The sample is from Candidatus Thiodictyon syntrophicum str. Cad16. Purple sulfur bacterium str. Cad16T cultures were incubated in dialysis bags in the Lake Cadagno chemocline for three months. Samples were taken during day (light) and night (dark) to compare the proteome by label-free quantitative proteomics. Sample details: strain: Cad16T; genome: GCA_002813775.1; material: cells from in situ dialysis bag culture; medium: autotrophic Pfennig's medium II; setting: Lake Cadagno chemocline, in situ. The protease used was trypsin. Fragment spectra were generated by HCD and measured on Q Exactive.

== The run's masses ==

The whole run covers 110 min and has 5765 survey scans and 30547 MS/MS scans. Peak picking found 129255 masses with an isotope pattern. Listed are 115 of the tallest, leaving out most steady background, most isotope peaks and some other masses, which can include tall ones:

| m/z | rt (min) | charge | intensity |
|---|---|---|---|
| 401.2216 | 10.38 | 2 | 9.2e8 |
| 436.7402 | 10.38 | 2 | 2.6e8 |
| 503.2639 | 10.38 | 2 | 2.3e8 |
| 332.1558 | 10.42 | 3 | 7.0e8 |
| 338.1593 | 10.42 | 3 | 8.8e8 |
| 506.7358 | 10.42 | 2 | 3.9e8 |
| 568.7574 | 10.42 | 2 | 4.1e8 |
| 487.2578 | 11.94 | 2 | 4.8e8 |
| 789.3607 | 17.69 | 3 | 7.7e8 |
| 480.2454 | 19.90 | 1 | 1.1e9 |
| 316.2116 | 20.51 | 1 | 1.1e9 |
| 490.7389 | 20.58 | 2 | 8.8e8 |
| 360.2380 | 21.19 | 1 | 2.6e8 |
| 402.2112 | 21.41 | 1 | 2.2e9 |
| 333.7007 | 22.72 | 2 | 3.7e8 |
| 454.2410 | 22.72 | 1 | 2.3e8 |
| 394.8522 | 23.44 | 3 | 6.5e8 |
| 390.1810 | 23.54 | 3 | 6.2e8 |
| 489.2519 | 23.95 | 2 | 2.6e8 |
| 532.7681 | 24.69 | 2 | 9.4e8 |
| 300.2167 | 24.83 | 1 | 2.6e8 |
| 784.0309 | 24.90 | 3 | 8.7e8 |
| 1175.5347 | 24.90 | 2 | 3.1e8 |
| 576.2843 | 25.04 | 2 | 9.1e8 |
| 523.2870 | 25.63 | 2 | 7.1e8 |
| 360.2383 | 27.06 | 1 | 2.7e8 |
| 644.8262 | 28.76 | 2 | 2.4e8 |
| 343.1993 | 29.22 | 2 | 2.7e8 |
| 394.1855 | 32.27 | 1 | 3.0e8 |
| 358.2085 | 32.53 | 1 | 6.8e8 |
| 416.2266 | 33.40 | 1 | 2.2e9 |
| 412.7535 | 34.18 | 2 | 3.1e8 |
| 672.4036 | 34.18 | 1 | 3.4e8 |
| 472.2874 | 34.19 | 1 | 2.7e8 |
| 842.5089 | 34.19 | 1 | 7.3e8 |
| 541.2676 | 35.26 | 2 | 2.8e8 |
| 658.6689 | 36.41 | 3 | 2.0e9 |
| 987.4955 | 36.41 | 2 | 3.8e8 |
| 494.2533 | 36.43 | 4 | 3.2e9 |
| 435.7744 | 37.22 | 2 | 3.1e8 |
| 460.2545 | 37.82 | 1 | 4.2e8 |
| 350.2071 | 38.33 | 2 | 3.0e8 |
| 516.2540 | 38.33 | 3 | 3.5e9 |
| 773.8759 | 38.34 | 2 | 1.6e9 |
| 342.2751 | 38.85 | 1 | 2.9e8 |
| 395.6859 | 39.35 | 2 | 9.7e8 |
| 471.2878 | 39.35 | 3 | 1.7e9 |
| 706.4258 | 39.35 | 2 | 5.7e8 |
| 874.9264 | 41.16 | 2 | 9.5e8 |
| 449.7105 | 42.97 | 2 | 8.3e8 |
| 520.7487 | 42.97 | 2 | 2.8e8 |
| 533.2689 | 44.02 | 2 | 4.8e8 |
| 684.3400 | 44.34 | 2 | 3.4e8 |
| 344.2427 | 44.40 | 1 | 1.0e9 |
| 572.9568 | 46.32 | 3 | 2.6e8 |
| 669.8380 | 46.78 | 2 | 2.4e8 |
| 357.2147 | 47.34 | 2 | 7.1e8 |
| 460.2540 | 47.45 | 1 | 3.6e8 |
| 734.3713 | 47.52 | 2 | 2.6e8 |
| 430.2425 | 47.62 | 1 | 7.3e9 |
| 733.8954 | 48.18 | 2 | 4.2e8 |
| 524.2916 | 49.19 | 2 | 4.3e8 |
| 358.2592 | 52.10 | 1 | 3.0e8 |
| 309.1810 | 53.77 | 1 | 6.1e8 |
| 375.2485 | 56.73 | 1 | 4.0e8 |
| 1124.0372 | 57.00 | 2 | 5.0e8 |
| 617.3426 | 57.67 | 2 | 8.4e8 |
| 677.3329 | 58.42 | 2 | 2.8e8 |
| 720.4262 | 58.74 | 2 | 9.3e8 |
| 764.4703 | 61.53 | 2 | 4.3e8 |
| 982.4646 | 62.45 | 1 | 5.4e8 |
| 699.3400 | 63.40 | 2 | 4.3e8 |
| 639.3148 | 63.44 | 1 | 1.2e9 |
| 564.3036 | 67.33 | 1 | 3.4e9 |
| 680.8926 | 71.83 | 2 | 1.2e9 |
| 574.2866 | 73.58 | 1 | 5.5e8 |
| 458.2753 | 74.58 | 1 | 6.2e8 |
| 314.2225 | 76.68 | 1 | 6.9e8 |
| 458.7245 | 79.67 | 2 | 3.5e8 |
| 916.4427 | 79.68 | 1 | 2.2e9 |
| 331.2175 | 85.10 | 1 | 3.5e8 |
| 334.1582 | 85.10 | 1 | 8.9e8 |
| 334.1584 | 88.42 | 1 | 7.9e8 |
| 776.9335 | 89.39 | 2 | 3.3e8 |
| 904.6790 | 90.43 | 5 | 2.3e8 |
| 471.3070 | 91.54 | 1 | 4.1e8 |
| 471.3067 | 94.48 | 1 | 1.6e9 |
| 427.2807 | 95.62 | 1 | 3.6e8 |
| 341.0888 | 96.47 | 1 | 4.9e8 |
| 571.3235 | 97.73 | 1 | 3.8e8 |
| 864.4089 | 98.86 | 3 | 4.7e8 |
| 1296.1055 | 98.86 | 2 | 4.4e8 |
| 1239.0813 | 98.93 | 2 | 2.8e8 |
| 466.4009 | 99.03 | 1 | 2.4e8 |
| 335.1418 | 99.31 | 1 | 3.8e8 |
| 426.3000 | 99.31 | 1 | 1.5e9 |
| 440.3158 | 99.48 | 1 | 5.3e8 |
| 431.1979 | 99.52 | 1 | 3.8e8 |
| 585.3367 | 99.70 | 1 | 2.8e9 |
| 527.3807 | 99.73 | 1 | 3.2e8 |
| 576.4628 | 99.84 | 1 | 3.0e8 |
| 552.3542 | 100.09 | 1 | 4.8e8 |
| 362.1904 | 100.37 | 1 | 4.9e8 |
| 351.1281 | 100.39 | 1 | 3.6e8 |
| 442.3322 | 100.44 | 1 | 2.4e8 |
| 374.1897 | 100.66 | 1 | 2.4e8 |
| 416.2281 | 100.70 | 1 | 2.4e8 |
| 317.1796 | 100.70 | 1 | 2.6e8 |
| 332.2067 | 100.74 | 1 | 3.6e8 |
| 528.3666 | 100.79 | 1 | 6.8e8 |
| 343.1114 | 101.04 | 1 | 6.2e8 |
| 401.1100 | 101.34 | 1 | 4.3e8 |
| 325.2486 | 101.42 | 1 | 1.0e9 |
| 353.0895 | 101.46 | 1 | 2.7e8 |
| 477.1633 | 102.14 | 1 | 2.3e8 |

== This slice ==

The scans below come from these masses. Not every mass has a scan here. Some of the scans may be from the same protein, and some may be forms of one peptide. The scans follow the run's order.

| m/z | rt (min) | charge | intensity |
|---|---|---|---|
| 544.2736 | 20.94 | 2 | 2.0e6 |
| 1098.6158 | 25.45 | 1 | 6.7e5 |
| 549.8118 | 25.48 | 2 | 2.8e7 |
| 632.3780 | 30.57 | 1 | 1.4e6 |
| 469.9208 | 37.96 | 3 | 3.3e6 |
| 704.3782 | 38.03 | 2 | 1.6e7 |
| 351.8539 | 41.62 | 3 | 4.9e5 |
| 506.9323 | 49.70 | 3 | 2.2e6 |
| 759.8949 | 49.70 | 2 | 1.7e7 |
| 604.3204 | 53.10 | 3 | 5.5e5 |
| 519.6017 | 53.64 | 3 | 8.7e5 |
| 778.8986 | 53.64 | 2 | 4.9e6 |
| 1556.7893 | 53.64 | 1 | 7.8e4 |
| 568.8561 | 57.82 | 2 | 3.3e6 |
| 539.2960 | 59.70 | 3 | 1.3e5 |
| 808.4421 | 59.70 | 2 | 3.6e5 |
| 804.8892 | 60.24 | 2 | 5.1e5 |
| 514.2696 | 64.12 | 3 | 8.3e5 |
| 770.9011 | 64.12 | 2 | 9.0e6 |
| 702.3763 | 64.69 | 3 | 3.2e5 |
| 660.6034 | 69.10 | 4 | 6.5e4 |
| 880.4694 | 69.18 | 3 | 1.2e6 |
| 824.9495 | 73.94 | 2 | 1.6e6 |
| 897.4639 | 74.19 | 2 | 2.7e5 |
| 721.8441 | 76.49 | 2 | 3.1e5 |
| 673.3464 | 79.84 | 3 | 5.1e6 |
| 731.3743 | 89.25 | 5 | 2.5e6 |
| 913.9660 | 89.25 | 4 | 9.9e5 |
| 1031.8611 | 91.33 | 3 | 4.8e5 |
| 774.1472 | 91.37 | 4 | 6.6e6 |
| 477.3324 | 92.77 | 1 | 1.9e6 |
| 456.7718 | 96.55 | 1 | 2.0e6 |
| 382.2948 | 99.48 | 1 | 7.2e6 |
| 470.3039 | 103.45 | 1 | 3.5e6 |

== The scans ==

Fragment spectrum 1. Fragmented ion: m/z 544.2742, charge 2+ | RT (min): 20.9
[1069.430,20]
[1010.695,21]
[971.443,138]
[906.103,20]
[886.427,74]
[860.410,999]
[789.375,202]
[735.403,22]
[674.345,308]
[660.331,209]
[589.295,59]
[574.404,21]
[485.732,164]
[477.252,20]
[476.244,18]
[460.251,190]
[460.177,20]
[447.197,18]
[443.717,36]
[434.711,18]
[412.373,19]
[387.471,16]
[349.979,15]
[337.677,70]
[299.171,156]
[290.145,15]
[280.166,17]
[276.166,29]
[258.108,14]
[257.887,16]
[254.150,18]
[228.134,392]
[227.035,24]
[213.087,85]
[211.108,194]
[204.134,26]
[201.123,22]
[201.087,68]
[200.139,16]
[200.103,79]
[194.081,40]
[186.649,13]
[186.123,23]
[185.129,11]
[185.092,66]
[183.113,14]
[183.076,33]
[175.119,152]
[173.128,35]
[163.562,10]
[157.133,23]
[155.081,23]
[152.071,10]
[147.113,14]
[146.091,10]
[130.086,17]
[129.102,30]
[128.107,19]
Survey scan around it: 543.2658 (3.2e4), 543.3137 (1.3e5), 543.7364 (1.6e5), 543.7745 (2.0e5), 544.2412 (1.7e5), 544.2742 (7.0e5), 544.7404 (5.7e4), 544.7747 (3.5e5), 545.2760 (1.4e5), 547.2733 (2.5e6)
Call: VQAEAEGLDR
Reliability: very strong, 99%
Lower-ranked matches: n/a
Protein: 3-isopropylmalate dehydratase large subunit (leuC, A0A2K8U8L5, Candidatus Thiodictyon)
Peak annotations: 175.119 y(1); 183.076 internal AE-H2O; 200.103 internal QA; 200.139 a(2); 201.087 internal AE; 211.108 b(2)-NH3; 228.134 b(2); 258.108 internal AEG; 290.145 y(2); 299.171 b(3); 460.251 y(4); 485.732 y(9)-H2O(2+); 589.295 y(5); 660.331 y(6); 789.375 y(7); 860.410 y(8); 971.443 y(9)-NH3

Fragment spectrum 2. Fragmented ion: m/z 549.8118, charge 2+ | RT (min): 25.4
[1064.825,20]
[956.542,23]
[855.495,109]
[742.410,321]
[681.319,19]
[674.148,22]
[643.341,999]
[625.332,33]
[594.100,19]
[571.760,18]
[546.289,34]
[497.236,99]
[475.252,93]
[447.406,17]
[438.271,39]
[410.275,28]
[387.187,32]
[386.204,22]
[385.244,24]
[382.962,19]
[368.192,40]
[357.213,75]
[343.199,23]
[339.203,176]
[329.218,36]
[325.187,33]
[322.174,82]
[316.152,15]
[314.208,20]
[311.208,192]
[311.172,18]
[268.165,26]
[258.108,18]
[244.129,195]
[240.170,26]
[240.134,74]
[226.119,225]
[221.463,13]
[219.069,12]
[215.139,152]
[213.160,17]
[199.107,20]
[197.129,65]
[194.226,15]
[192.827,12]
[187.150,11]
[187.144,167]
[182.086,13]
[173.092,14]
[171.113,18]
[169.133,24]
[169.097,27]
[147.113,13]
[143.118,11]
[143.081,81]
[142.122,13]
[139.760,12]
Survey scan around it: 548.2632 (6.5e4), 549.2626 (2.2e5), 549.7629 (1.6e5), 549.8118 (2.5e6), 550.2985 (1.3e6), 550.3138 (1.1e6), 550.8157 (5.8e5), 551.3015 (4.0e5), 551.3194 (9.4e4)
Call: AATIVPAAQEK
Reliability: very strong, 99%
Lower-ranked matches: n/a
Protein: peptidylprolyl isomerase (THSYN_23070, A0A2K8UH35, Candidatus Thiodictyon)
Peak annotations: 143.081 b(2); 147.113 y(1); 169.097 internal PA; 169.133 internal VP-CO; 173.092 internal AT; 187.144 internal TI-CO; 197.129 internal VP; 213.160 internal IV; 215.139 internal TI; 226.119 b(3)-H2O; 240.134 internal PAA; 244.129 b(3); 258.108 internal QE; 268.165 internal VPA; 314.208 internal TIV; 322.174 y(6)(2+); 329.218 a(4); 339.203 b(4)-H2O; 357.213 b(4); 368.192 internal PAAQ; 385.244 internal ATIV; 386.204 y(3)-H2O; 387.187 y(3)-NH3; 438.271 b(5)-H2O; 475.252 y(4); 497.236 internal PAAQE; 546.289 y(5); 625.332 y(6)-H2O; 643.341 y(6); 742.410 y(7); 855.495 y(8); 956.542 y(9)

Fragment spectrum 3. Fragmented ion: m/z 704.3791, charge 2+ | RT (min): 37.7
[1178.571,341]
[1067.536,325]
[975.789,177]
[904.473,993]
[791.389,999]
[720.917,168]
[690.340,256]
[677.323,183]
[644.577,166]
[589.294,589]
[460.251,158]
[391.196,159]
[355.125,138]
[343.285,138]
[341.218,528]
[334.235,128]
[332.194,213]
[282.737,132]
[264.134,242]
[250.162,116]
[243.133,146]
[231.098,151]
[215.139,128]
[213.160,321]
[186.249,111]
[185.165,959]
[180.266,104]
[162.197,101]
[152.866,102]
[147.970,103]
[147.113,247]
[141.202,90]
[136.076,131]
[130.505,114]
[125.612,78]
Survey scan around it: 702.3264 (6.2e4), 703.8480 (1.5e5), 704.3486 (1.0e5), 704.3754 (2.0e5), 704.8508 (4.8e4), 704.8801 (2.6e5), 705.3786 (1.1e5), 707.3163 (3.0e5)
Call: IVQYLTETQGQK
Reliability: very strong, 99%
Lower-ranked matches: n/a
Protein: peptidylprolyl isomerase (THSYN_23070, A0A2K8UH35, Candidatus Thiodictyon)
Peak annotations: 136.076 Imm-Y; 147.113 y(1); 185.165 a(2); 213.160 b(2); 215.139 internal LT; 231.098 internal TE; 332.194 y(3); 341.218 b(3); 391.196 internal VQY; 460.251 y(4); 589.294 y(10)-H2O(2+); 690.340 y(6); 791.389 y(7); 904.473 y(8); 1067.536 y(9); 1178.571 y(10)-NH3

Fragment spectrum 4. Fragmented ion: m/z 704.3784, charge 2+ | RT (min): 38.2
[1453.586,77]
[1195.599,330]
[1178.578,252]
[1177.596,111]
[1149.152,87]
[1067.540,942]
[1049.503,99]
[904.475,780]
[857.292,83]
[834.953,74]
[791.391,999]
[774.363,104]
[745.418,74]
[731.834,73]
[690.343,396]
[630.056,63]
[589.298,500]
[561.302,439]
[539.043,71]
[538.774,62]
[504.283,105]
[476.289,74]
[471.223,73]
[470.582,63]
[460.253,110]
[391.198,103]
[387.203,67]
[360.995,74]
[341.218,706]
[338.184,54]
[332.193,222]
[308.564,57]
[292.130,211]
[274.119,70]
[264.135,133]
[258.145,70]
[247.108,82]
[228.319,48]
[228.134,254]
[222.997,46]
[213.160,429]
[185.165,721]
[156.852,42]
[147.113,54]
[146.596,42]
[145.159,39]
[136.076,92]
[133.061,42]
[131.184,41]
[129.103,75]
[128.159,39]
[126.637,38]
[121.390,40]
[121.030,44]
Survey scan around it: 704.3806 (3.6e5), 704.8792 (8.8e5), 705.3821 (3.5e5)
Same precursor as scan 3. Recurring here: scan 3's b(3), y(1), y(3), y(4), y(6), y(7), y(8) and y(9).
Call: IVQYLTETQGQK
Reliability: very strong, 99%
Lower-ranked matches: n/a
Protein: peptidylprolyl isomerase (THSYN_23070, A0A2K8UH35, Candidatus Thiodictyon)
Peak annotations: 129.103 y(1)-H2O; 136.076 Imm-Y; 147.113 y(1); 185.165 a(2); 213.160 b(2); 228.134 internal VQ; 258.145 y(2)-NH3; 264.135 internal QY-CO; 292.130 internal QY; 332.193 y(3); 341.218 b(3); 391.198 internal VQY; 460.253 y(4); 476.289 a(4); 504.283 b(4); 561.302 y(5); 589.298 y(10)-H2O(2+); 690.343 y(6); 774.363 y(7)-NH3; 791.391 y(7); 904.475 y(8); 1067.540 y(9); 1177.596 y(10)-H2O; 1178.578 y(10)-NH3; 1195.599 y(10)

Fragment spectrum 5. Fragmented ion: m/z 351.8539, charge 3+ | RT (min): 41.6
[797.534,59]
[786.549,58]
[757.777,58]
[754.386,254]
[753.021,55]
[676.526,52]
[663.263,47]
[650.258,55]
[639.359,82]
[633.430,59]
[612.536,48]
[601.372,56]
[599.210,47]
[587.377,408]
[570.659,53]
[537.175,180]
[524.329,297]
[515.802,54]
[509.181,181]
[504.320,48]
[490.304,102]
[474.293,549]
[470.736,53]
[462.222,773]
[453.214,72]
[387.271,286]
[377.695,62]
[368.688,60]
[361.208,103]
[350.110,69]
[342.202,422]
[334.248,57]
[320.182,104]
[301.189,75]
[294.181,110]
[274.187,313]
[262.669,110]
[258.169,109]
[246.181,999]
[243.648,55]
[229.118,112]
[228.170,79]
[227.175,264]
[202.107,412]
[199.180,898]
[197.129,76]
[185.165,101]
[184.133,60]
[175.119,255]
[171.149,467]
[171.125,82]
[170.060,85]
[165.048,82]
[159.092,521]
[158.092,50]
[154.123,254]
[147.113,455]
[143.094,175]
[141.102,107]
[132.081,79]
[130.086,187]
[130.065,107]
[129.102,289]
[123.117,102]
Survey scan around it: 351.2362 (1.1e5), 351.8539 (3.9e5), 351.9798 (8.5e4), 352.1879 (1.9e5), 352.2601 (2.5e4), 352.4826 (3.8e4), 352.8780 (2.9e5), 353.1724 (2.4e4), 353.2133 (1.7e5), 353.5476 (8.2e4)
Call: LWDDHLVR
Reliability: very strong, 99%
Lower-ranked matches: n/a
Protein: 3-isopropylmalate dehydratase large subunit (leuC, A0A2K8U8L5, Candidatus Thiodictyon)
Peak annotations: 158.092 y(1)-NH3; 159.092 Imm-W; 175.119 y(1); 262.669 y(4)(2+); 274.187 y(2); 320.182 y(5)(2+); 368.688 y(6)-H2O(2+); 377.695 y(6)(2+); 387.271 y(3); 462.222 y(7)-NH3(2+); 470.736 y(7)(2+); 524.329 y(4); 639.359 y(5); 754.386 y(6)

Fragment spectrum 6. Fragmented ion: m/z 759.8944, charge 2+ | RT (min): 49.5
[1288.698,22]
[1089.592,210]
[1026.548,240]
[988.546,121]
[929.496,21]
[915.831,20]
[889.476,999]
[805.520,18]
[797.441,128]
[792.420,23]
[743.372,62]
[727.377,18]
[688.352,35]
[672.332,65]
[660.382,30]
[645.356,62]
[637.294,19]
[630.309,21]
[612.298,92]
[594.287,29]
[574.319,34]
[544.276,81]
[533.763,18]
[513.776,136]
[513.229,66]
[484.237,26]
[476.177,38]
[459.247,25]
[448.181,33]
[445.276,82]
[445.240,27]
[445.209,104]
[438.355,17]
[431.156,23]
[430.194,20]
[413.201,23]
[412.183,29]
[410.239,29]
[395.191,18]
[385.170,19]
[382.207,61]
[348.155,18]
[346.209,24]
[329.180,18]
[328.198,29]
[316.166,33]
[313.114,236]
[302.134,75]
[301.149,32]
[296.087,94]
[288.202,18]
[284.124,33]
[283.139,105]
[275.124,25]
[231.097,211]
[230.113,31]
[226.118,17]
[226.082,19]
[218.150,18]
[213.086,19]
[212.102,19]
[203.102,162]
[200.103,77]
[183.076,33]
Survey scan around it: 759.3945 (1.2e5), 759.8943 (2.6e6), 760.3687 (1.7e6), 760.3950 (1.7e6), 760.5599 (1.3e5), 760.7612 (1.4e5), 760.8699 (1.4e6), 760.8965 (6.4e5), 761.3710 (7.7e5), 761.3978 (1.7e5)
Call: TEAQTVPFAEVQAK
Reliability: very strong, 99%
Lower-ranked matches: n/a
Protein: peptidylprolyl isomerase (THSYN_23070, A0A2K8UH35, Candidatus Thiodictyon)
Peak annotations: 200.103 internal AQ; 203.102 a(2); 212.102 internal QT-H2O; 213.086 b(2)-H2O; 218.150 y(2); 230.113 internal QT; 231.097 b(2); 283.139 internal AQT-H2O; 284.124 b(3)-H2O; 301.149 internal AQT; 302.134 b(3); 316.166 internal PFA; 328.198 y(3)-H2O; 329.180 y(3)-NH3; 346.209 y(3); 348.155 internal FAE; 412.183 b(4)-H2O; 430.194 b(4); 445.209 internal PFAE; 445.240 y(8)(2+); 445.276 y(4); 513.229 b(5)-H2O; 544.276 internal PFAEV; 574.319 y(5); 612.298 b(6)-H2O; 630.309 b(6); 645.356 y(6); 672.332 internal PFAEVQ; 792.420 y(7); 889.476 y(8); 988.546 y(9); 1089.592 y(10); 1288.698 y(12)

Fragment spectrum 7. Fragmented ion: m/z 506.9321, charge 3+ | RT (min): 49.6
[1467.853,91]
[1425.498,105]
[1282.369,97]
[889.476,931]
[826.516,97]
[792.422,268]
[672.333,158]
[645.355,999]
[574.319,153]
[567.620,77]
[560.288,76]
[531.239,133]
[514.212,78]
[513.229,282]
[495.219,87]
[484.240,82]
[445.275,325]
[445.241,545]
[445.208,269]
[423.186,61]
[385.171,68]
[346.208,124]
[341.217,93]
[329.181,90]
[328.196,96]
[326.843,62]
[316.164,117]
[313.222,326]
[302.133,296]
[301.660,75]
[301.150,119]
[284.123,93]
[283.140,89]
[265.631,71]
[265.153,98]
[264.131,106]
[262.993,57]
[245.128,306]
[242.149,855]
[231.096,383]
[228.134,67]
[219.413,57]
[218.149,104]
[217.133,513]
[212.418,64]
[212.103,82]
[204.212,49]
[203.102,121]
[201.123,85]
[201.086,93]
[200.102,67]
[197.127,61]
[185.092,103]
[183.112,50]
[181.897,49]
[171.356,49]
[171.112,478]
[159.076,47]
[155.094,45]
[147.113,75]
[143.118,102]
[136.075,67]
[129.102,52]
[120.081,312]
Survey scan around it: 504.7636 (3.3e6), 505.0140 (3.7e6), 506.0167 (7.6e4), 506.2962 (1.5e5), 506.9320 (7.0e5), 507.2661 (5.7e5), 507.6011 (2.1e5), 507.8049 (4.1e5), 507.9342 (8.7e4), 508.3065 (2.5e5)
Same neutral mass as scan 6, in a different charge state and at about the same time. Shared peaks include scan 6's y(2), y(3), y(4), y(5), y(6), y(7), y(8) and y(8)(2+).
Call: TEAQTVPFAEVQAK
Reliability: very strong, 99%
Lower-ranked matches: n/a
Protein: peptidylprolyl isomerase (THSYN_23070, A0A2K8UH35, Candidatus Thiodictyon)
Peak annotations: 120.081 Imm-F; 129.102 y(1)-H2O; 147.113 y(1); 197.127 internal VP; 200.102 internal AQ; 201.086 internal EA; 201.123 y(2)-NH3; 203.102 a(2); 217.133 internal PF-CO; 218.149 y(2); 228.134 internal VQ; 231.096 b(2); 245.128 internal PF; 283.140 internal AQT-H2O; 284.123 b(3)-H2O; 301.150 internal AQT; 302.133 b(3); 316.164 internal PFA; 328.196 y(3)-H2O; 329.181 y(3)-NH3; 346.208 y(3); 445.208 internal PFAE; 445.241 y(8)(2+); 445.275 y(4); 513.229 b(5)-H2O; 514.212 b(5)-NH3; 531.239 b(5); 574.319 y(5); 645.355 y(6); 672.333 internal PFAEVQ; 792.422 y(7); 889.476 y(8)

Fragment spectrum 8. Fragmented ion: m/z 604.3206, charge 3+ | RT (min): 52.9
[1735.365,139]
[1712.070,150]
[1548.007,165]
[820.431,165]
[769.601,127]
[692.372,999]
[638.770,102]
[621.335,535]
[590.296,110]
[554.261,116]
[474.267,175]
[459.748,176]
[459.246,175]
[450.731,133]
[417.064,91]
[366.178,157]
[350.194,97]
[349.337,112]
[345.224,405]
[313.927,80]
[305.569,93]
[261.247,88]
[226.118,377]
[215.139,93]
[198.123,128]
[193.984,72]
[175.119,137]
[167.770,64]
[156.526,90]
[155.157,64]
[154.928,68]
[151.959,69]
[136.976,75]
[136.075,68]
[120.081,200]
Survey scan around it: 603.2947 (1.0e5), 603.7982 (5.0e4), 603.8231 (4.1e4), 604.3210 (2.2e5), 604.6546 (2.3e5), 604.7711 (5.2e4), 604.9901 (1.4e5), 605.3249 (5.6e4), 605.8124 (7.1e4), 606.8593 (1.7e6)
Call: QLVHEVTSPQAFEGLR
Reliability: strong, 90%
Lower-ranked matches: n/a
Protein: 3-isopropylmalate dehydratase large subunit (leuC, A0A2K8U8L5, Candidatus Thiodictyon)
Peak annotations: 120.081 Imm-F; 175.119 y(1); 198.123 internal PQ-CO; 226.118 internal PQ; 345.224 y(3); 366.178 internal VHE; 450.731 y(8)-NH3(2+); 459.246 y(8)(2+); 459.748 y(8)(2+) isotope; 474.267 y(4); 590.296 b(5)-NH3; 621.335 y(5); 692.372 y(6); 820.431 y(7)

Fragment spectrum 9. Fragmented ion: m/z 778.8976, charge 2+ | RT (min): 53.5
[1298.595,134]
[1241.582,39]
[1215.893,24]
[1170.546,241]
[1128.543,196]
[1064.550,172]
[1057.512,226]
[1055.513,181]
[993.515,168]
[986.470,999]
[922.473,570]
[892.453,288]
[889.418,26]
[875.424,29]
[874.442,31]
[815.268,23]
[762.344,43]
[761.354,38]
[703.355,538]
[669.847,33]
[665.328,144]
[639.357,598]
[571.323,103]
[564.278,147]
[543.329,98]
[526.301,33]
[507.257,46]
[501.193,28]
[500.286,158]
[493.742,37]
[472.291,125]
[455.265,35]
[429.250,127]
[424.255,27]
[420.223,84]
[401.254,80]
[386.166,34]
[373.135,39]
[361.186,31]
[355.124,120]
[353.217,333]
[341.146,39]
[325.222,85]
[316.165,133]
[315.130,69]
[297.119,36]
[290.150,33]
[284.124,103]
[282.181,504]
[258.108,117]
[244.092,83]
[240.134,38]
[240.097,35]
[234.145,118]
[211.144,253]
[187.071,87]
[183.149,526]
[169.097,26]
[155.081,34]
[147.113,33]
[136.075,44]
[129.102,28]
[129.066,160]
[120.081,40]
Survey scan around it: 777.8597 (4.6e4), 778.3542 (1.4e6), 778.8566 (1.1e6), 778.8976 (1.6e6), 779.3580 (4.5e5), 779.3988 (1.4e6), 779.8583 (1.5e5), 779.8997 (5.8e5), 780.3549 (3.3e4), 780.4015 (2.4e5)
Call: FAPIAAPADPAAM(ox)AAR
Reliability: strong, 90%
Lower-ranked matches: n/a
Protein: Uncharacterized protein (THSYN_26300, A0A2K8UEU5, Candidatus Thiodictyon)
Peak annotations: 120.081 Imm-F; 240.134 internal AAP; 282.181 internal API; 284.124 internal PAD; 316.165 b(3); 353.217 internal APIA; 401.254 a(4); 429.250 b(4); 472.291 a(5); 493.742 y(10)(2+); 500.286 b(5); 543.329 a(6); 571.323 b(6); 639.357 y(7)-CH4SO; 669.847 y(14)(2+); 703.355 y(7); 889.418 y(9); 922.473 y(10)-CH4SO; 986.470 y(10); 993.515 y(11)-CH4SO; 1057.512 y(11); 1064.550 y(12)-CH4SO; 1128.543 y(12)
Probable co-eluting peptide: GAEGADYLNTGSWSK (2+, m/z 778.36): 129.066 b(2); 147.113 y(1); 234.145 y(2); 258.108 b(3); 315.130 b(4); 386.166 b(5); 420.223 y(3); 501.193 b(6); 507.257 y(4); 564.278 y(5); 665.328 y(6); 892.453 y(8); 1055.513 y(9); 1170.546 y(10); 1241.582 y(11); 1298.595 y(12)

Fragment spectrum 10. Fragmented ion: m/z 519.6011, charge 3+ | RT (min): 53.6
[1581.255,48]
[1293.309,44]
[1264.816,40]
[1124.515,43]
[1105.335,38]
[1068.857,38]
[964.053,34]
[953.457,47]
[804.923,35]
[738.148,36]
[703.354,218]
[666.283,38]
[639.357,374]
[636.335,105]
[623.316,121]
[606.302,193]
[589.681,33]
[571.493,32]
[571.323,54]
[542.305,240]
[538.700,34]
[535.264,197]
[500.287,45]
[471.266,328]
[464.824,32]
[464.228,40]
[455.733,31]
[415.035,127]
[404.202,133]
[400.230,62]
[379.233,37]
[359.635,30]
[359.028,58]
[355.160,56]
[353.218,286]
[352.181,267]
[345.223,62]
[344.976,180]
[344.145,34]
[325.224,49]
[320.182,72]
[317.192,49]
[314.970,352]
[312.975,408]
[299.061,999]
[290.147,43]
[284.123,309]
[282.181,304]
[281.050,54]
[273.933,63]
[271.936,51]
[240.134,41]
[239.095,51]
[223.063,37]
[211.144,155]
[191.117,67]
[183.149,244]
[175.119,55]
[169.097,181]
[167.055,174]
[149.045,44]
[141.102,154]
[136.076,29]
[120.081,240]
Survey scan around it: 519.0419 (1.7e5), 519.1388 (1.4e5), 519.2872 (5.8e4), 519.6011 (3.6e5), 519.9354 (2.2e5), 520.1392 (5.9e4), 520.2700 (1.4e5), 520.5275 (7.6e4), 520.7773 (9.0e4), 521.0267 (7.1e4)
The same neutral mass as scan 9, in a different charge state and at about the same time. Recurring here: that scan's b(5), b(6) and y(7).
Call: FAPIAAPADPAAM(ox)AAR
Reliability: very strong, 99%
Lower-ranked matches: n/a
Protein: Uncharacterized protein (THSYN_26300, A0A2K8UEU5, Candidatus Thiodictyon)
Peak annotations: 120.081 Imm-F; 175.119 y(1); 191.117 a(2); 317.192 y(3); 320.182 y(7)-CH4SO(2+); 352.181 y(7)(2+); 400.230 y(4)-CH4SO; 464.228 y(4); 471.266 y(5)-CH4SO; 500.287 b(5); 535.264 y(5); 542.305 y(6)-CH4SO; 571.323 b(6); 606.302 y(6); 639.357 y(7)-CH4SO; 703.354 y(7)

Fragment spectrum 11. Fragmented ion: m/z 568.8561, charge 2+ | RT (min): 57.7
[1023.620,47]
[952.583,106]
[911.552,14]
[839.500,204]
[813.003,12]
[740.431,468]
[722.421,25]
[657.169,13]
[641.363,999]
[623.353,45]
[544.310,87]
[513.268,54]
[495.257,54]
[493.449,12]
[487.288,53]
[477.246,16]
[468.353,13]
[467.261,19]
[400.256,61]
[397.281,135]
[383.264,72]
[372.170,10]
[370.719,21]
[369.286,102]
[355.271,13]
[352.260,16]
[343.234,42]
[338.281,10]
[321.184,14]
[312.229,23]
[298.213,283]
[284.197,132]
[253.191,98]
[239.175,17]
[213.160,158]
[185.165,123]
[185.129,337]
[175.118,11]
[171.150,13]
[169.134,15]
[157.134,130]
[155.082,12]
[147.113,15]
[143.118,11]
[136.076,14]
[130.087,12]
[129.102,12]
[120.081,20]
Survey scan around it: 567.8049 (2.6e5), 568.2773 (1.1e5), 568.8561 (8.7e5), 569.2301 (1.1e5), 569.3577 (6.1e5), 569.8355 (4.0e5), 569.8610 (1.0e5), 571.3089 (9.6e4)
Call: LALVVPGSGPVK
Reliability: very strong, 99%
Lower-ranked matches: n/a
Protein: 3-isopropylmalate dehydratase large subunit (leuC, A0A2K8U8L5, Candidatus Thiodictyon)
Peak annotations: 129.102 y(1)-H2O; 130.087 y(1)-NH3; 147.113 y(1); 155.082 internal PG; 157.134 a(2); 185.129 b(2); 185.165 internal LV-CO; 213.160 internal LV; 284.197 internal ALV; 298.213 b(3); 312.229 internal LVV; 321.184 y(7)(2+); 343.234 y(3); 369.286 a(4); 370.719 y(8)(2+); 383.264 internal ALVV; 397.281 b(4); 400.256 y(4); 487.288 y(5); 495.257 internal PGSGPV; 544.310 y(6); 623.353 y(7)-H2O; 641.363 y(7); 722.421 y(8)-H2O; 740.431 y(8); 839.500 y(9); 952.583 y(10); 1023.620 y(11)

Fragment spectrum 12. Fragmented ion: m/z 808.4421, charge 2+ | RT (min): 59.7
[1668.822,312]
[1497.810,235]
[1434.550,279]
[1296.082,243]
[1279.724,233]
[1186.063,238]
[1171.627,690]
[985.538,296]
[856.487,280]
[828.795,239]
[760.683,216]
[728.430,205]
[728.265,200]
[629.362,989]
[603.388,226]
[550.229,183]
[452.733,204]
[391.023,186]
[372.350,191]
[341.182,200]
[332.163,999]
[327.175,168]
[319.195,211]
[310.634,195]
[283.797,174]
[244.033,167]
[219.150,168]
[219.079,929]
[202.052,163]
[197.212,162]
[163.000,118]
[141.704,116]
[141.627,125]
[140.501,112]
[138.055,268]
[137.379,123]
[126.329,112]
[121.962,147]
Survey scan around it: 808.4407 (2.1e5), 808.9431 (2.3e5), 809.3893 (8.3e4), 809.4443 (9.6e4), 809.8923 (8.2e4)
Call: AM(ox)LISVEGAVGPGVTAK
Reliability: very strong, 99%
Lower-ranked matches: n/a
Protein: 3-isopropylmalate dehydratase large subunit (leuC, A0A2K8U8L5, Candidatus Thiodictyon)
Peak annotations: 219.079 b(2); 319.195 y(3); 332.163 b(3); 629.362 y(7); 728.430 y(8); 856.487 y(10); 985.538 y(11); 1171.627 y(13)

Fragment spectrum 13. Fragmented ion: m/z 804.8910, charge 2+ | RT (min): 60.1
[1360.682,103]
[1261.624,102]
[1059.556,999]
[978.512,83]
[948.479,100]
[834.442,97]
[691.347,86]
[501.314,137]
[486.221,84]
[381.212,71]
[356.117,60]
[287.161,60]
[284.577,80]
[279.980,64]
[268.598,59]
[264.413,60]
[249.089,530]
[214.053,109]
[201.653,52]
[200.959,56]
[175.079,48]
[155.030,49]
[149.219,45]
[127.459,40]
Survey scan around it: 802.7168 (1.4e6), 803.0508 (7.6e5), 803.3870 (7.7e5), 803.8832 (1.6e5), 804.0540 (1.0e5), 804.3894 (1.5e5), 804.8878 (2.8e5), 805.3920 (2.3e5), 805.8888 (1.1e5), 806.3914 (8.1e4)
Call: TM(ox)VSDPGAAFDQVVR
Reliability: strong, 90%
Lower-ranked matches: n/a
Protein: 3-isopropylmalate dehydratase large subunit (leuC, A0A2K8U8L5, Candidatus Thiodictyon)
Peak annotations: 249.089 b(2); 486.221 b(5)-CH4SO; 501.314 y(4); 834.442 y(7); 1059.556 y(10); 1261.624 y(12); 1360.682 y(13)

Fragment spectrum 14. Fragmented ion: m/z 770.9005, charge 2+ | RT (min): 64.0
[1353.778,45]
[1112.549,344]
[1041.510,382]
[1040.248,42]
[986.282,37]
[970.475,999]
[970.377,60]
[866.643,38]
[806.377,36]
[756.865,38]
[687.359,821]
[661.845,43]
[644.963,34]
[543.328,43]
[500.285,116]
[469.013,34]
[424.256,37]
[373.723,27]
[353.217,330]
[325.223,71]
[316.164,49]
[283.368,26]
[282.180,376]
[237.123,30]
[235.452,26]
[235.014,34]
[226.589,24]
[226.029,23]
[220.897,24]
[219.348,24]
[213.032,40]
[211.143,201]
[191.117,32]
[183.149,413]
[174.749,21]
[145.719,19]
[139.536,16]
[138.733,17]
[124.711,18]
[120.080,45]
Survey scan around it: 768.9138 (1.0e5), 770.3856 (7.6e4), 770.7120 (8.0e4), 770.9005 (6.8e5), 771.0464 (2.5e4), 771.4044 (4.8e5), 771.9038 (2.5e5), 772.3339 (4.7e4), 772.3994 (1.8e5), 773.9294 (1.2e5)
Compared with scan 9, the neutral mass is about 15.99 Da lighter. Shared peaks include that scan's b(3) and b(5). Moved by the same mass, divided by the ion's charge: scan 9's y(7) to 687.359, y(10) to 970.475, y(11) to 1041.510, y(12) to 1112.549, y(14)(2+) to 661.845.
Call: FAPIAAPADPAAMAAR
Reliability: strong, 90%
Lower-ranked matches: n/a
Protein: Uncharacterized protein (THSYN_26300, A0A2K8UEU5, Candidatus Thiodictyon)
Peak annotations: 120.080 Imm-F; 183.149 internal PI-CO; 191.117 a(2); 211.143 internal PI; 282.180 internal API; 316.164 b(3); 353.217 internal APIA; 500.285 b(5); 661.845 y(14)(2+); 687.359 y(7); 970.475 y(10); 1041.510 y(11); 1112.549 y(12)

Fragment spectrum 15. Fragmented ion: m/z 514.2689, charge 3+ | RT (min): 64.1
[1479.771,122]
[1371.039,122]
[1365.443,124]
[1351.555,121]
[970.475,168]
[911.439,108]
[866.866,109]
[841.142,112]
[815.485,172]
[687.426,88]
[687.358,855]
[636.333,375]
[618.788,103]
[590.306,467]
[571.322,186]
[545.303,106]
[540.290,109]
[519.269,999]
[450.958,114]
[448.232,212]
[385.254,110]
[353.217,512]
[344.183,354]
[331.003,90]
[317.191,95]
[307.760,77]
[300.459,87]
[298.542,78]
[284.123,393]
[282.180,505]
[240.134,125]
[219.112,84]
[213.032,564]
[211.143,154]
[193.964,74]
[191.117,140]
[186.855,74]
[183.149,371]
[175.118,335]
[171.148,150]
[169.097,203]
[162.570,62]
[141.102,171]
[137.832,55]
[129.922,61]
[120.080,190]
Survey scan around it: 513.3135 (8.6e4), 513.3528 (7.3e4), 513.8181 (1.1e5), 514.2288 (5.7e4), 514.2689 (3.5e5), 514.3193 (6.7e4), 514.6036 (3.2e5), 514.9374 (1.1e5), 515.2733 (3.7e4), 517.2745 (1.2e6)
Against scan 9, the neutral mass is about 16.00 Da lighter. Recurring here: that scan's b(6). Shifted by that mass: scan 9's y(7) to 687.358, y(10) to 970.475.
Call: FAPIAAPADPAAMAAR
Reliability: very strong, 99%
Lower-ranked matches: n/a
Protein: Uncharacterized protein (THSYN_26300, A0A2K8UEU5, Candidatus Thiodictyon)
Peak annotations: 120.080 Imm-F; 141.102 internal AP-CO; 169.097 internal AP; 175.118 y(1); 183.149 internal PI-CO; 191.117 a(2); 211.143 internal PI; 219.112 b(2); 240.134 internal AAP; 282.180 internal API; 284.123 internal PAD; 317.191 y(3); 344.183 y(7)(2+); 353.217 internal APIA; 448.232 y(4); 519.269 y(5); 571.322 b(6); 590.306 y(6); 687.358 y(7); 970.475 y(10)

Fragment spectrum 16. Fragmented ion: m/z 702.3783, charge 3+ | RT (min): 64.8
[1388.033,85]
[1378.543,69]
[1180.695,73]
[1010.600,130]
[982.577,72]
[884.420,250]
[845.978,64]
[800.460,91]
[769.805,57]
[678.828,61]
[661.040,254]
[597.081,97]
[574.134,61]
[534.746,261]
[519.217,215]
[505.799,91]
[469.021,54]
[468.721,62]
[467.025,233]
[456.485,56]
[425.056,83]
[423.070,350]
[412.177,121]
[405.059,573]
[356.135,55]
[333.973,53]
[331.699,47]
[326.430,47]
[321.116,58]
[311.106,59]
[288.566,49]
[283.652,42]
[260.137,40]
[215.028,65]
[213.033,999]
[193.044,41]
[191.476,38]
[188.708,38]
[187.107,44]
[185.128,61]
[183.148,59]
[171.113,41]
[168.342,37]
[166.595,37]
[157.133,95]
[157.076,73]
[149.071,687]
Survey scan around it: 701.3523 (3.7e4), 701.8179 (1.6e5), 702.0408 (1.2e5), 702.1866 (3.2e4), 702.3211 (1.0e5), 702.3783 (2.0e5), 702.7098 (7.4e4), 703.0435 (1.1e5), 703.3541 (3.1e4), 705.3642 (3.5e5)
Call: ALAYM(ox)GLEAGTPITAIRPDK isolated at M+1
Reliability: weak, 50%
Lower-ranked matches: n/a
Protein: 3-isopropylmalate dehydratase large subunit (leuC, A0A2K8U8L5, Candidatus Thiodictyon), if the peptide is right
Peak annotations: 157.133 a(2); 185.128 b(2); 505.799 y(9)(2+); 800.460 y(7); 1010.600 y(9)

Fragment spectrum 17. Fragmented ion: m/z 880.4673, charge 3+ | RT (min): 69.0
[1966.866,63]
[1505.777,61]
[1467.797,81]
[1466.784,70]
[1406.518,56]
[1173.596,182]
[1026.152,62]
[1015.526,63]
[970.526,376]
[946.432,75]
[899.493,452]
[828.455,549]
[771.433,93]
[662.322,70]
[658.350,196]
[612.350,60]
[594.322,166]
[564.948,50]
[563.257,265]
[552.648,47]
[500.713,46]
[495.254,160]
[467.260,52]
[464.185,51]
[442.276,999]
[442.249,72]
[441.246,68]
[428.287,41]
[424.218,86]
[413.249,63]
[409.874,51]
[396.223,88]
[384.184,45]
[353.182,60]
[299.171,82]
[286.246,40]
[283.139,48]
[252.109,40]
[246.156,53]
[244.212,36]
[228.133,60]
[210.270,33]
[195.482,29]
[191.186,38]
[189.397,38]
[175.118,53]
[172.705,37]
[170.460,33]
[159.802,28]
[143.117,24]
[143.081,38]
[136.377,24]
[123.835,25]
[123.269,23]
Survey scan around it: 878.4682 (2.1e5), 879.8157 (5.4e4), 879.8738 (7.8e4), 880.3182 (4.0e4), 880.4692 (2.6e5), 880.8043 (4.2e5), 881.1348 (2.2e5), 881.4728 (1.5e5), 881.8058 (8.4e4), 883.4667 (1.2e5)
Call: AAANLAVPDHNVPTANLAAGITDPVAR
Reliability: strong, 90%
Lower-ranked matches: n/a
Protein: 3-isopropylmalate dehydratase large subunit (leuC, A0A2K8U8L5, Candidatus Thiodictyon)
Peak annotations: 143.081 b(2); 175.118 y(1); 228.133 internal NL; 246.156 y(2); 252.109 internal HN; 299.171 internal ANL; 384.184 internal PTAN; 413.249 a(5); 424.218 b(5)-NH3; 441.246 b(5); 442.276 y(4); 464.185 internal PDHN; 495.254 b(6)-NH3; 563.257 internal PDHNV; 594.322 b(7)-NH3; 658.350 y(6); 771.433 y(7); 828.455 y(8); 899.493 y(9); 970.526 y(10); 1173.596 b(12); 1466.784 y(15); 1467.797 y(15) isotope

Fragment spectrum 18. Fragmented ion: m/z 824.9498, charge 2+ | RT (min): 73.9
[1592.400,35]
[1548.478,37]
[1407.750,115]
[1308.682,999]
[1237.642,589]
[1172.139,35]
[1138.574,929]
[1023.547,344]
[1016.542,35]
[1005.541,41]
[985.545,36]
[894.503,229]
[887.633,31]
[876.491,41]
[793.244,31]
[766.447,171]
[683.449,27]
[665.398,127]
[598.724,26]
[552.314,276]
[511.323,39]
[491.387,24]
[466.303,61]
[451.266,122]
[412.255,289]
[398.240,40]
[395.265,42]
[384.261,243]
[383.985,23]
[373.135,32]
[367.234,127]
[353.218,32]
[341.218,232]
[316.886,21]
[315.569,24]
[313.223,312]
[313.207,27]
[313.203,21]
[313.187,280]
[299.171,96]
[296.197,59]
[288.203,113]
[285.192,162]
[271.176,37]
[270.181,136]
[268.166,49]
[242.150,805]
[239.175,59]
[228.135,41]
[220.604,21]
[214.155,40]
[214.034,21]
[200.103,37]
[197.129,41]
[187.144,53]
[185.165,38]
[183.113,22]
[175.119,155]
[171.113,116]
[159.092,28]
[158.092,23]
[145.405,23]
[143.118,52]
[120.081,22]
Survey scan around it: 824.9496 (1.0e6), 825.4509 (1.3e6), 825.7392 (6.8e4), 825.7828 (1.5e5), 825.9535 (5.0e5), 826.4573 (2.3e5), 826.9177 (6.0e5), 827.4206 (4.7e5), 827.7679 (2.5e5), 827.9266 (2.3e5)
Call: AGLVAVDEQTITYLR
Reliability: very strong, 99%
Lower-ranked matches: n/a
Protein: 3-isopropylmalate dehydratase large subunit (leuC, A0A2K8U8L5, Candidatus Thiodictyon)
Peak annotations: 143.118 internal GL-CO; 158.092 y(1)-NH3; 171.113 internal GL; 175.119 y(1); 214.155 a(3); 242.150 b(3); 270.181 internal GLV; 271.176 y(2)-NH3; 288.203 y(2); 313.223 a(4); 341.218 b(4); 373.135 internal DEQ; 384.261 a(5); 412.255 b(5); 451.266 y(3); 511.323 b(6); 552.314 y(4); 665.398 y(5); 766.447 y(6); 876.491 y(7)-H2O; 894.503 y(7); 1005.541 y(8)-H2O; 1023.547 y(8); 1138.574 y(9); 1237.642 y(10); 1308.682 y(11); 1407.750 y(12)

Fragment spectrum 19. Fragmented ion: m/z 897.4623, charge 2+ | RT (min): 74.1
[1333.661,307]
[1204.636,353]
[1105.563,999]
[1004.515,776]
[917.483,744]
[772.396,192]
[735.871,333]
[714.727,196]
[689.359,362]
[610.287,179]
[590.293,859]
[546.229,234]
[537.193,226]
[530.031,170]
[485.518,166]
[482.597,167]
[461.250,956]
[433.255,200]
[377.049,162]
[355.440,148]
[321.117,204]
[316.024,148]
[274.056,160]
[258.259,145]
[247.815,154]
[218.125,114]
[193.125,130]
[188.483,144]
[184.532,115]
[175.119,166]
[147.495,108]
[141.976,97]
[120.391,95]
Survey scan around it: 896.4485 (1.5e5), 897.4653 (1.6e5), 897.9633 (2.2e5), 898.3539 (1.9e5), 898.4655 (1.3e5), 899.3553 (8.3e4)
Call: (pyro)-QLVHEVTSPQAFEGLR
Reliability: strong, 90%
Lower-ranked matches: n/a
Protein: 3-isopropylmalate dehydratase large subunit (leuC, A0A2K8U8L5, Candidatus Thiodictyon)
Peak annotations: 175.119 y(1); 433.255 a(4); 461.250 b(4); 590.293 b(5); 689.359 b(6); 735.871 y(13)(2+); 772.396 b(7)-H2O; 917.483 y(8); 1004.515 y(9); 1105.563 y(10); 1204.636 y(11)

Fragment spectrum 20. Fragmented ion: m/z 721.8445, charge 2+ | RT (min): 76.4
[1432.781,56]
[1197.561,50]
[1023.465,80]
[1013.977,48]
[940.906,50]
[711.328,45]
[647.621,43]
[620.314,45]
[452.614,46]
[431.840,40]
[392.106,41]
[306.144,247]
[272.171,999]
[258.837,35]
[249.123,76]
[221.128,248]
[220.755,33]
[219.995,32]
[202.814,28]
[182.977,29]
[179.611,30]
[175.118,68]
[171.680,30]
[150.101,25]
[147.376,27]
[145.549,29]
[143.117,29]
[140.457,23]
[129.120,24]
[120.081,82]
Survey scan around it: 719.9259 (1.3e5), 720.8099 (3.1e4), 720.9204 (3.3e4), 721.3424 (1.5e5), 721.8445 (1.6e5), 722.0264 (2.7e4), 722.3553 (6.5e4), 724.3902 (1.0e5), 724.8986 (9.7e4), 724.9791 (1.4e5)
Call: TFGITEFAMGDPR isolated at M+1
Reliability: moderate, 70%
Lower-ranked matches: n/a
Protein: 3-isopropylmalate dehydratase large subunit (leuC, A0A2K8U8L5, Candidatus Thiodictyon), if the peptide is right
Peak annotations: 120.081 Imm-F; 175.118 y(1); 221.128 a(2); 249.123 b(2); 272.171 y(2); 306.144 b(3)

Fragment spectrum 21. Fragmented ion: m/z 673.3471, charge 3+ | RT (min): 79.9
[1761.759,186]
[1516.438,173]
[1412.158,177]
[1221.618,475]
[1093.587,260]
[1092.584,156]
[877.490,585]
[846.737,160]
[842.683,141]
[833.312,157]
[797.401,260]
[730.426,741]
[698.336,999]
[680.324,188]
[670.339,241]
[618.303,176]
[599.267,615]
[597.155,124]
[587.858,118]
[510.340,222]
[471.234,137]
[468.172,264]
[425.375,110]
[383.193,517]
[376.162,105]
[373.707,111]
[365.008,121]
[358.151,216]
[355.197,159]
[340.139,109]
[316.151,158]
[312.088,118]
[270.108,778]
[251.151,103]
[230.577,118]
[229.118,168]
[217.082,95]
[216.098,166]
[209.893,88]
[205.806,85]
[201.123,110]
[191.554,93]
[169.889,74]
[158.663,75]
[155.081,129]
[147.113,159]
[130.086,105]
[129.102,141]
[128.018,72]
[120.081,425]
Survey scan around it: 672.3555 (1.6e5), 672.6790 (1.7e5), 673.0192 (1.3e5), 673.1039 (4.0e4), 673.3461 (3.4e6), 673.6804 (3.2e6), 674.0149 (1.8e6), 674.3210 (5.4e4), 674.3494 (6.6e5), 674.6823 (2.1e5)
Call: PGDLSEVVESQFGYHIIK
Reliability: very strong, 99%
Lower-ranked matches: n/a
Protein: peptidylprolyl isomerase (THSYN_23070, A0A2K8UH35, Candidatus Thiodictyon)
Peak annotations: 120.081 Imm-F; 129.102 y(1)-H2O; 130.086 y(1)-NH3; 147.113 y(1); 155.081 b(2); 201.123 internal LS; 216.098 internal SQ; 217.082 internal SE; 229.118 internal DL; 251.151 internal HI; 270.108 b(3); 316.151 internal DLS; 355.197 a(4); 358.151 internal GYH; 383.193 b(4); 471.234 internal GYHI; 510.340 y(4); 599.267 b(6); 670.339 a(7); 680.324 b(7)-H2O; 698.336 b(7); 730.426 y(6); 797.401 b(8); 877.490 y(7); 1092.584 y(9); 1221.618 y(10)

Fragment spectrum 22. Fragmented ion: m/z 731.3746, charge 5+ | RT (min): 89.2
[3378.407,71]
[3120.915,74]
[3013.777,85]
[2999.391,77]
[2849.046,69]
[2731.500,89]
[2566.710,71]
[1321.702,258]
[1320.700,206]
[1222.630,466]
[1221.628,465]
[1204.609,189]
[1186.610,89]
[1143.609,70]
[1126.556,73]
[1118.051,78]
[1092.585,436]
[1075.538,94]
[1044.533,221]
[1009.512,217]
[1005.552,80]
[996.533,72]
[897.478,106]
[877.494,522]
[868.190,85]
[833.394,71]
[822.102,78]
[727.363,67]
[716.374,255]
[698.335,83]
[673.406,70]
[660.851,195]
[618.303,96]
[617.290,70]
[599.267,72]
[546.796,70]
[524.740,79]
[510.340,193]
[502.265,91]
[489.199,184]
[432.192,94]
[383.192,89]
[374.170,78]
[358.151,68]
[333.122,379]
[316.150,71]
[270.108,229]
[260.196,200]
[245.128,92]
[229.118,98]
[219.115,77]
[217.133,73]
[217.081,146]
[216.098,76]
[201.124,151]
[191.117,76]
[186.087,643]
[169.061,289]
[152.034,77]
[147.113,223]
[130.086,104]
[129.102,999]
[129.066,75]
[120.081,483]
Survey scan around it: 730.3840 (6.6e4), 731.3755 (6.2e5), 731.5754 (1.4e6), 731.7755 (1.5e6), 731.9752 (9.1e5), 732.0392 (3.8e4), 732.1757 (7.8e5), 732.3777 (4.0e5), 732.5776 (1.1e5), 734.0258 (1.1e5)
Compared with scan 21, this peptide measures about 1634.82 Da heavier. The peaks in common include that scan's y(1), y(4), y(7), y(9) and y(10).
Call: GQM(ox)VKPFEDAAFGLKPGDLSEVVESQFGYHIIK
Reliability: strong, 90%
Lower-ranked matches: n/a
Protein: peptidylprolyl isomerase (THSYN_23070, A0A2K8UH35, Candidatus Thiodictyon)
Peak annotations: 120.081 Imm-F; 129.102 y(1)-H2O; 130.086 y(1)-NH3; 147.113 y(1); 169.061 b(2)-NH3; 186.087 b(2); 201.124 internal LS; 216.098 internal SQ; 217.081 internal SE; 217.133 internal PF-CO; 229.118 internal DL; 245.128 internal PF; 260.196 y(2); 270.108 internal PGD; 316.150 internal DLS; 333.122 b(3); 358.151 internal GYH; 374.170 internal PFE; 383.192 internal PGDL; 432.192 b(4); 489.199 internal PFED; 502.265 internal KPFE; 510.340 y(4); 524.740 b(9)(2+); 546.796 y(9)(2+); 599.267 internal PGDLSE; 660.851 y(11)(2+); 673.406 y(5); 877.494 y(7); 1005.552 y(8); 1009.512 b(19)(2+); 1092.585 y(9); 1126.556 b(11)-CH4SO; 1204.609 y(10)-NH3; 1221.628 y(10); 1222.630 y(10) isotope; 1320.700 y(11); 1321.702 y(11) isotope

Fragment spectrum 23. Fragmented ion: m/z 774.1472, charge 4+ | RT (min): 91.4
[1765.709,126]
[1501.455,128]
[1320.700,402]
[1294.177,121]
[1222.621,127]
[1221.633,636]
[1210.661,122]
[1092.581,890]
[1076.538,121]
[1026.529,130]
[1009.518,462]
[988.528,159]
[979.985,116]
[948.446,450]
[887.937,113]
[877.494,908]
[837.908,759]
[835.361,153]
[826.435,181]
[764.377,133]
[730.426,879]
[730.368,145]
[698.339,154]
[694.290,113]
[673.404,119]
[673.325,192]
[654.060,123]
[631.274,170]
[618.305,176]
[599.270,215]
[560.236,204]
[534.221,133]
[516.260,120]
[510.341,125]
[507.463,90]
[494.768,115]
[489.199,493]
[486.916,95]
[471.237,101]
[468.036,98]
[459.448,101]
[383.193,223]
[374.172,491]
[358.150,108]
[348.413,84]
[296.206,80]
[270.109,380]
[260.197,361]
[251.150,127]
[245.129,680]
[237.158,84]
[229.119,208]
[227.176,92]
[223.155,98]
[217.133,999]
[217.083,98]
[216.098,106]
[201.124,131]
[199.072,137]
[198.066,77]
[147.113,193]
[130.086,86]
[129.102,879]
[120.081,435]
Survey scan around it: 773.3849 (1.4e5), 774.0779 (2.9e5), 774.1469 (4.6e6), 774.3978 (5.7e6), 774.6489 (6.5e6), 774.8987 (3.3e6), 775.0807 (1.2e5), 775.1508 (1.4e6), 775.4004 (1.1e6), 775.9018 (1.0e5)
Compared with scan 21, the neutral mass is about 1075.54 Da heavier. Shared peaks include that scan's y(1), y(4), y(6), y(7), y(9) and y(10).
Call: PFEDAAFGLKPGDLSEVVESQFGYHIIK
Reliability: very strong, 99%
Lower-ranked matches: n/a
Protein: peptidylprolyl isomerase (THSYN_23070, A0A2K8UH35, Candidatus Thiodictyon)
Peak annotations: 120.081 Imm-F; 129.102 y(1)-H2O; 130.086 y(1)-NH3; 147.113 y(1); 199.072 internal SE-H2O; 201.124 internal LS; 216.098 internal SQ; 217.083 internal SE; 217.133 a(2); 223.155 internal HI-CO; 227.176 internal II; 229.119 internal DL; 245.129 b(2); 251.150 internal HI; 260.197 y(2); 270.109 internal PGD; 358.150 internal GYH; 374.172 b(3); 383.193 internal PGDL; 471.237 internal GYHI; 489.199 b(4); 494.768 y(8)-NH3(2+); 510.341 y(4); 560.236 b(5); 599.270 internal PGDLSE; 631.274 b(6); 673.325 b(13)(2+); 673.404 y(5); 730.426 y(6); 764.377 b(15)-H2O(2+); 835.361 b(8); 837.908 b(16)(2+); 877.494 y(7); 948.446 b(9); 988.528 y(8)-NH3; 1009.518 y(18)(2+); 1076.538 b(10); 1092.581 y(9); 1221.633 y(10); 1294.177 y(24)-H2O(2+); 1320.700 y(11)

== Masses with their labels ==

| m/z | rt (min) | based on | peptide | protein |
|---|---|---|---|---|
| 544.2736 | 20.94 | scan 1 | VQAEAEGLDR | leuC |
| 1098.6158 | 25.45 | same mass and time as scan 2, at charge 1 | AATIVPAAQEK | peptidylprolyl isomerase (A0A2K8UH35) |
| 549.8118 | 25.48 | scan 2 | AATIVPAAQEK | peptidylprolyl isomerase (A0A2K8UH35) |
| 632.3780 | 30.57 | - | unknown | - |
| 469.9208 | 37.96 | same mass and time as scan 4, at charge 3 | IVQYLTETQGQK | peptidylprolyl isomerase (A0A2K8UH35) |
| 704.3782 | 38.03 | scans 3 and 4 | IVQYLTETQGQK | peptidylprolyl isomerase (A0A2K8UH35) |
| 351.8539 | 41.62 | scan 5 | LWDDHLVR | leuC |
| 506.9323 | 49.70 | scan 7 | TEAQTVPFAEVQAK | peptidylprolyl isomerase (A0A2K8UH35) |
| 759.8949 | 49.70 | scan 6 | TEAQTVPFAEVQAK | peptidylprolyl isomerase (A0A2K8UH35) |
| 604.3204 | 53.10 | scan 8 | QLVHEVTSPQAFEGLR | leuC |
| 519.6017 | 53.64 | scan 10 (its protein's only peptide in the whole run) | FAPIAAPADPAAM(ox)AAR | Uncharacterized protein (A0A2K8UEU5) (rests on one peptide) |
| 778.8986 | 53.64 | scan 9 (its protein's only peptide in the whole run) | FAPIAAPADPAAM(ox)AAR | Uncharacterized protein (A0A2K8UEU5) (rests on one peptide) |
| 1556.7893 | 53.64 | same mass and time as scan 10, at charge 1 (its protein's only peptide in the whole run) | FAPIAAPADPAAM(ox)AAR | Uncharacterized protein (A0A2K8UEU5) (rests on one peptide) |
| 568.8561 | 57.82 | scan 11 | LALVVPGSGPVK | leuC |
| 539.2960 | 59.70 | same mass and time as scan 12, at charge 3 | AM(ox)LISVEGAVGPGVTAK | leuC |
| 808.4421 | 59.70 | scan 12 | AM(ox)LISVEGAVGPGVTAK | leuC |
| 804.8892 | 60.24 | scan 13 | TM(ox)VSDPGAAFDQVVR | leuC |
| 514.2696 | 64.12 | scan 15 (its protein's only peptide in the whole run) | FAPIAAPADPAAMAAR | Uncharacterized protein (A0A2K8UEU5) (rests on one peptide) |
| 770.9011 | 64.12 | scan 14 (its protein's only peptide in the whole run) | FAPIAAPADPAAMAAR | Uncharacterized protein (A0A2K8UEU5) (rests on one peptide) |
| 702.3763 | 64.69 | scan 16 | ALAYM(ox)GLEAGTPITAIRPDK isolated at M+1 (uncertain) | leuC, if the peptide is right |
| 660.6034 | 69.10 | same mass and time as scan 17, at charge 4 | AAANLAVPDHNVPTANLAAGITDPVAR | leuC |
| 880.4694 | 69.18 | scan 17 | AAANLAVPDHNVPTANLAAGITDPVAR | leuC |
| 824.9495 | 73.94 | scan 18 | AGLVAVDEQTITYLR | leuC |
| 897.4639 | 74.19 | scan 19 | (pyro)-QLVHEVTSPQAFEGLR | leuC |
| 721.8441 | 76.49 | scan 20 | TFGITEFAMGDPR isolated at M+1 (uncertain) | leuC, if the peptide is right |
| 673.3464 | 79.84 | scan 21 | PGDLSEVVESQFGYHIIK | peptidylprolyl isomerase (A0A2K8UH35) |
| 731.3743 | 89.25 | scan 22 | GQM(ox)VKPFEDAAFGLKPGDLSEVVESQFGYHIIK | peptidylprolyl isomerase (A0A2K8UH35) |
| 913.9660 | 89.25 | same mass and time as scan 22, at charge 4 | GQM(ox)VKPFEDAAFGLKPGDLSEVVESQFGYHIIK | peptidylprolyl isomerase (A0A2K8UH35) |
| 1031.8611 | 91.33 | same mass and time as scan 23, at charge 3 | PFEDAAFGLKPGDLSEVVESQFGYHIIK | peptidylprolyl isomerase (A0A2K8UH35) |
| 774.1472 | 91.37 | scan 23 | PFEDAAFGLKPGDLSEVVESQFGYHIIK | peptidylprolyl isomerase (A0A2K8UH35) |
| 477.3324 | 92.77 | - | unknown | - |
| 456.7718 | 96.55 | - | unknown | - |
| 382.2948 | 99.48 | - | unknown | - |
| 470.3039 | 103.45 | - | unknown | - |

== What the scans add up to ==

- Scans 1, 5, 8, 11, 12, 13, 17, 18 and 19: 8 peptides of 3-isopropylmalate dehydratase large subunit (leuC, A0A2K8U8L5, Candidatus Thiodictyon). These scans cover residues 10-17, 31-46, 55-81, 166-182, 231-245, 265-279 and 374-395 of its 467 residues. Scans 16 and 20 may belong here too.
- Scans 2, 3, 4, 6, 7, 21, 22 and 23: 6 peptides of peptidylprolyl isomerase (THSYN_23070, A0A2K8UH35, Candidatus Thiodictyon). These scans cover residues 259-291, 296-321 and 333-343 of its 343 residues.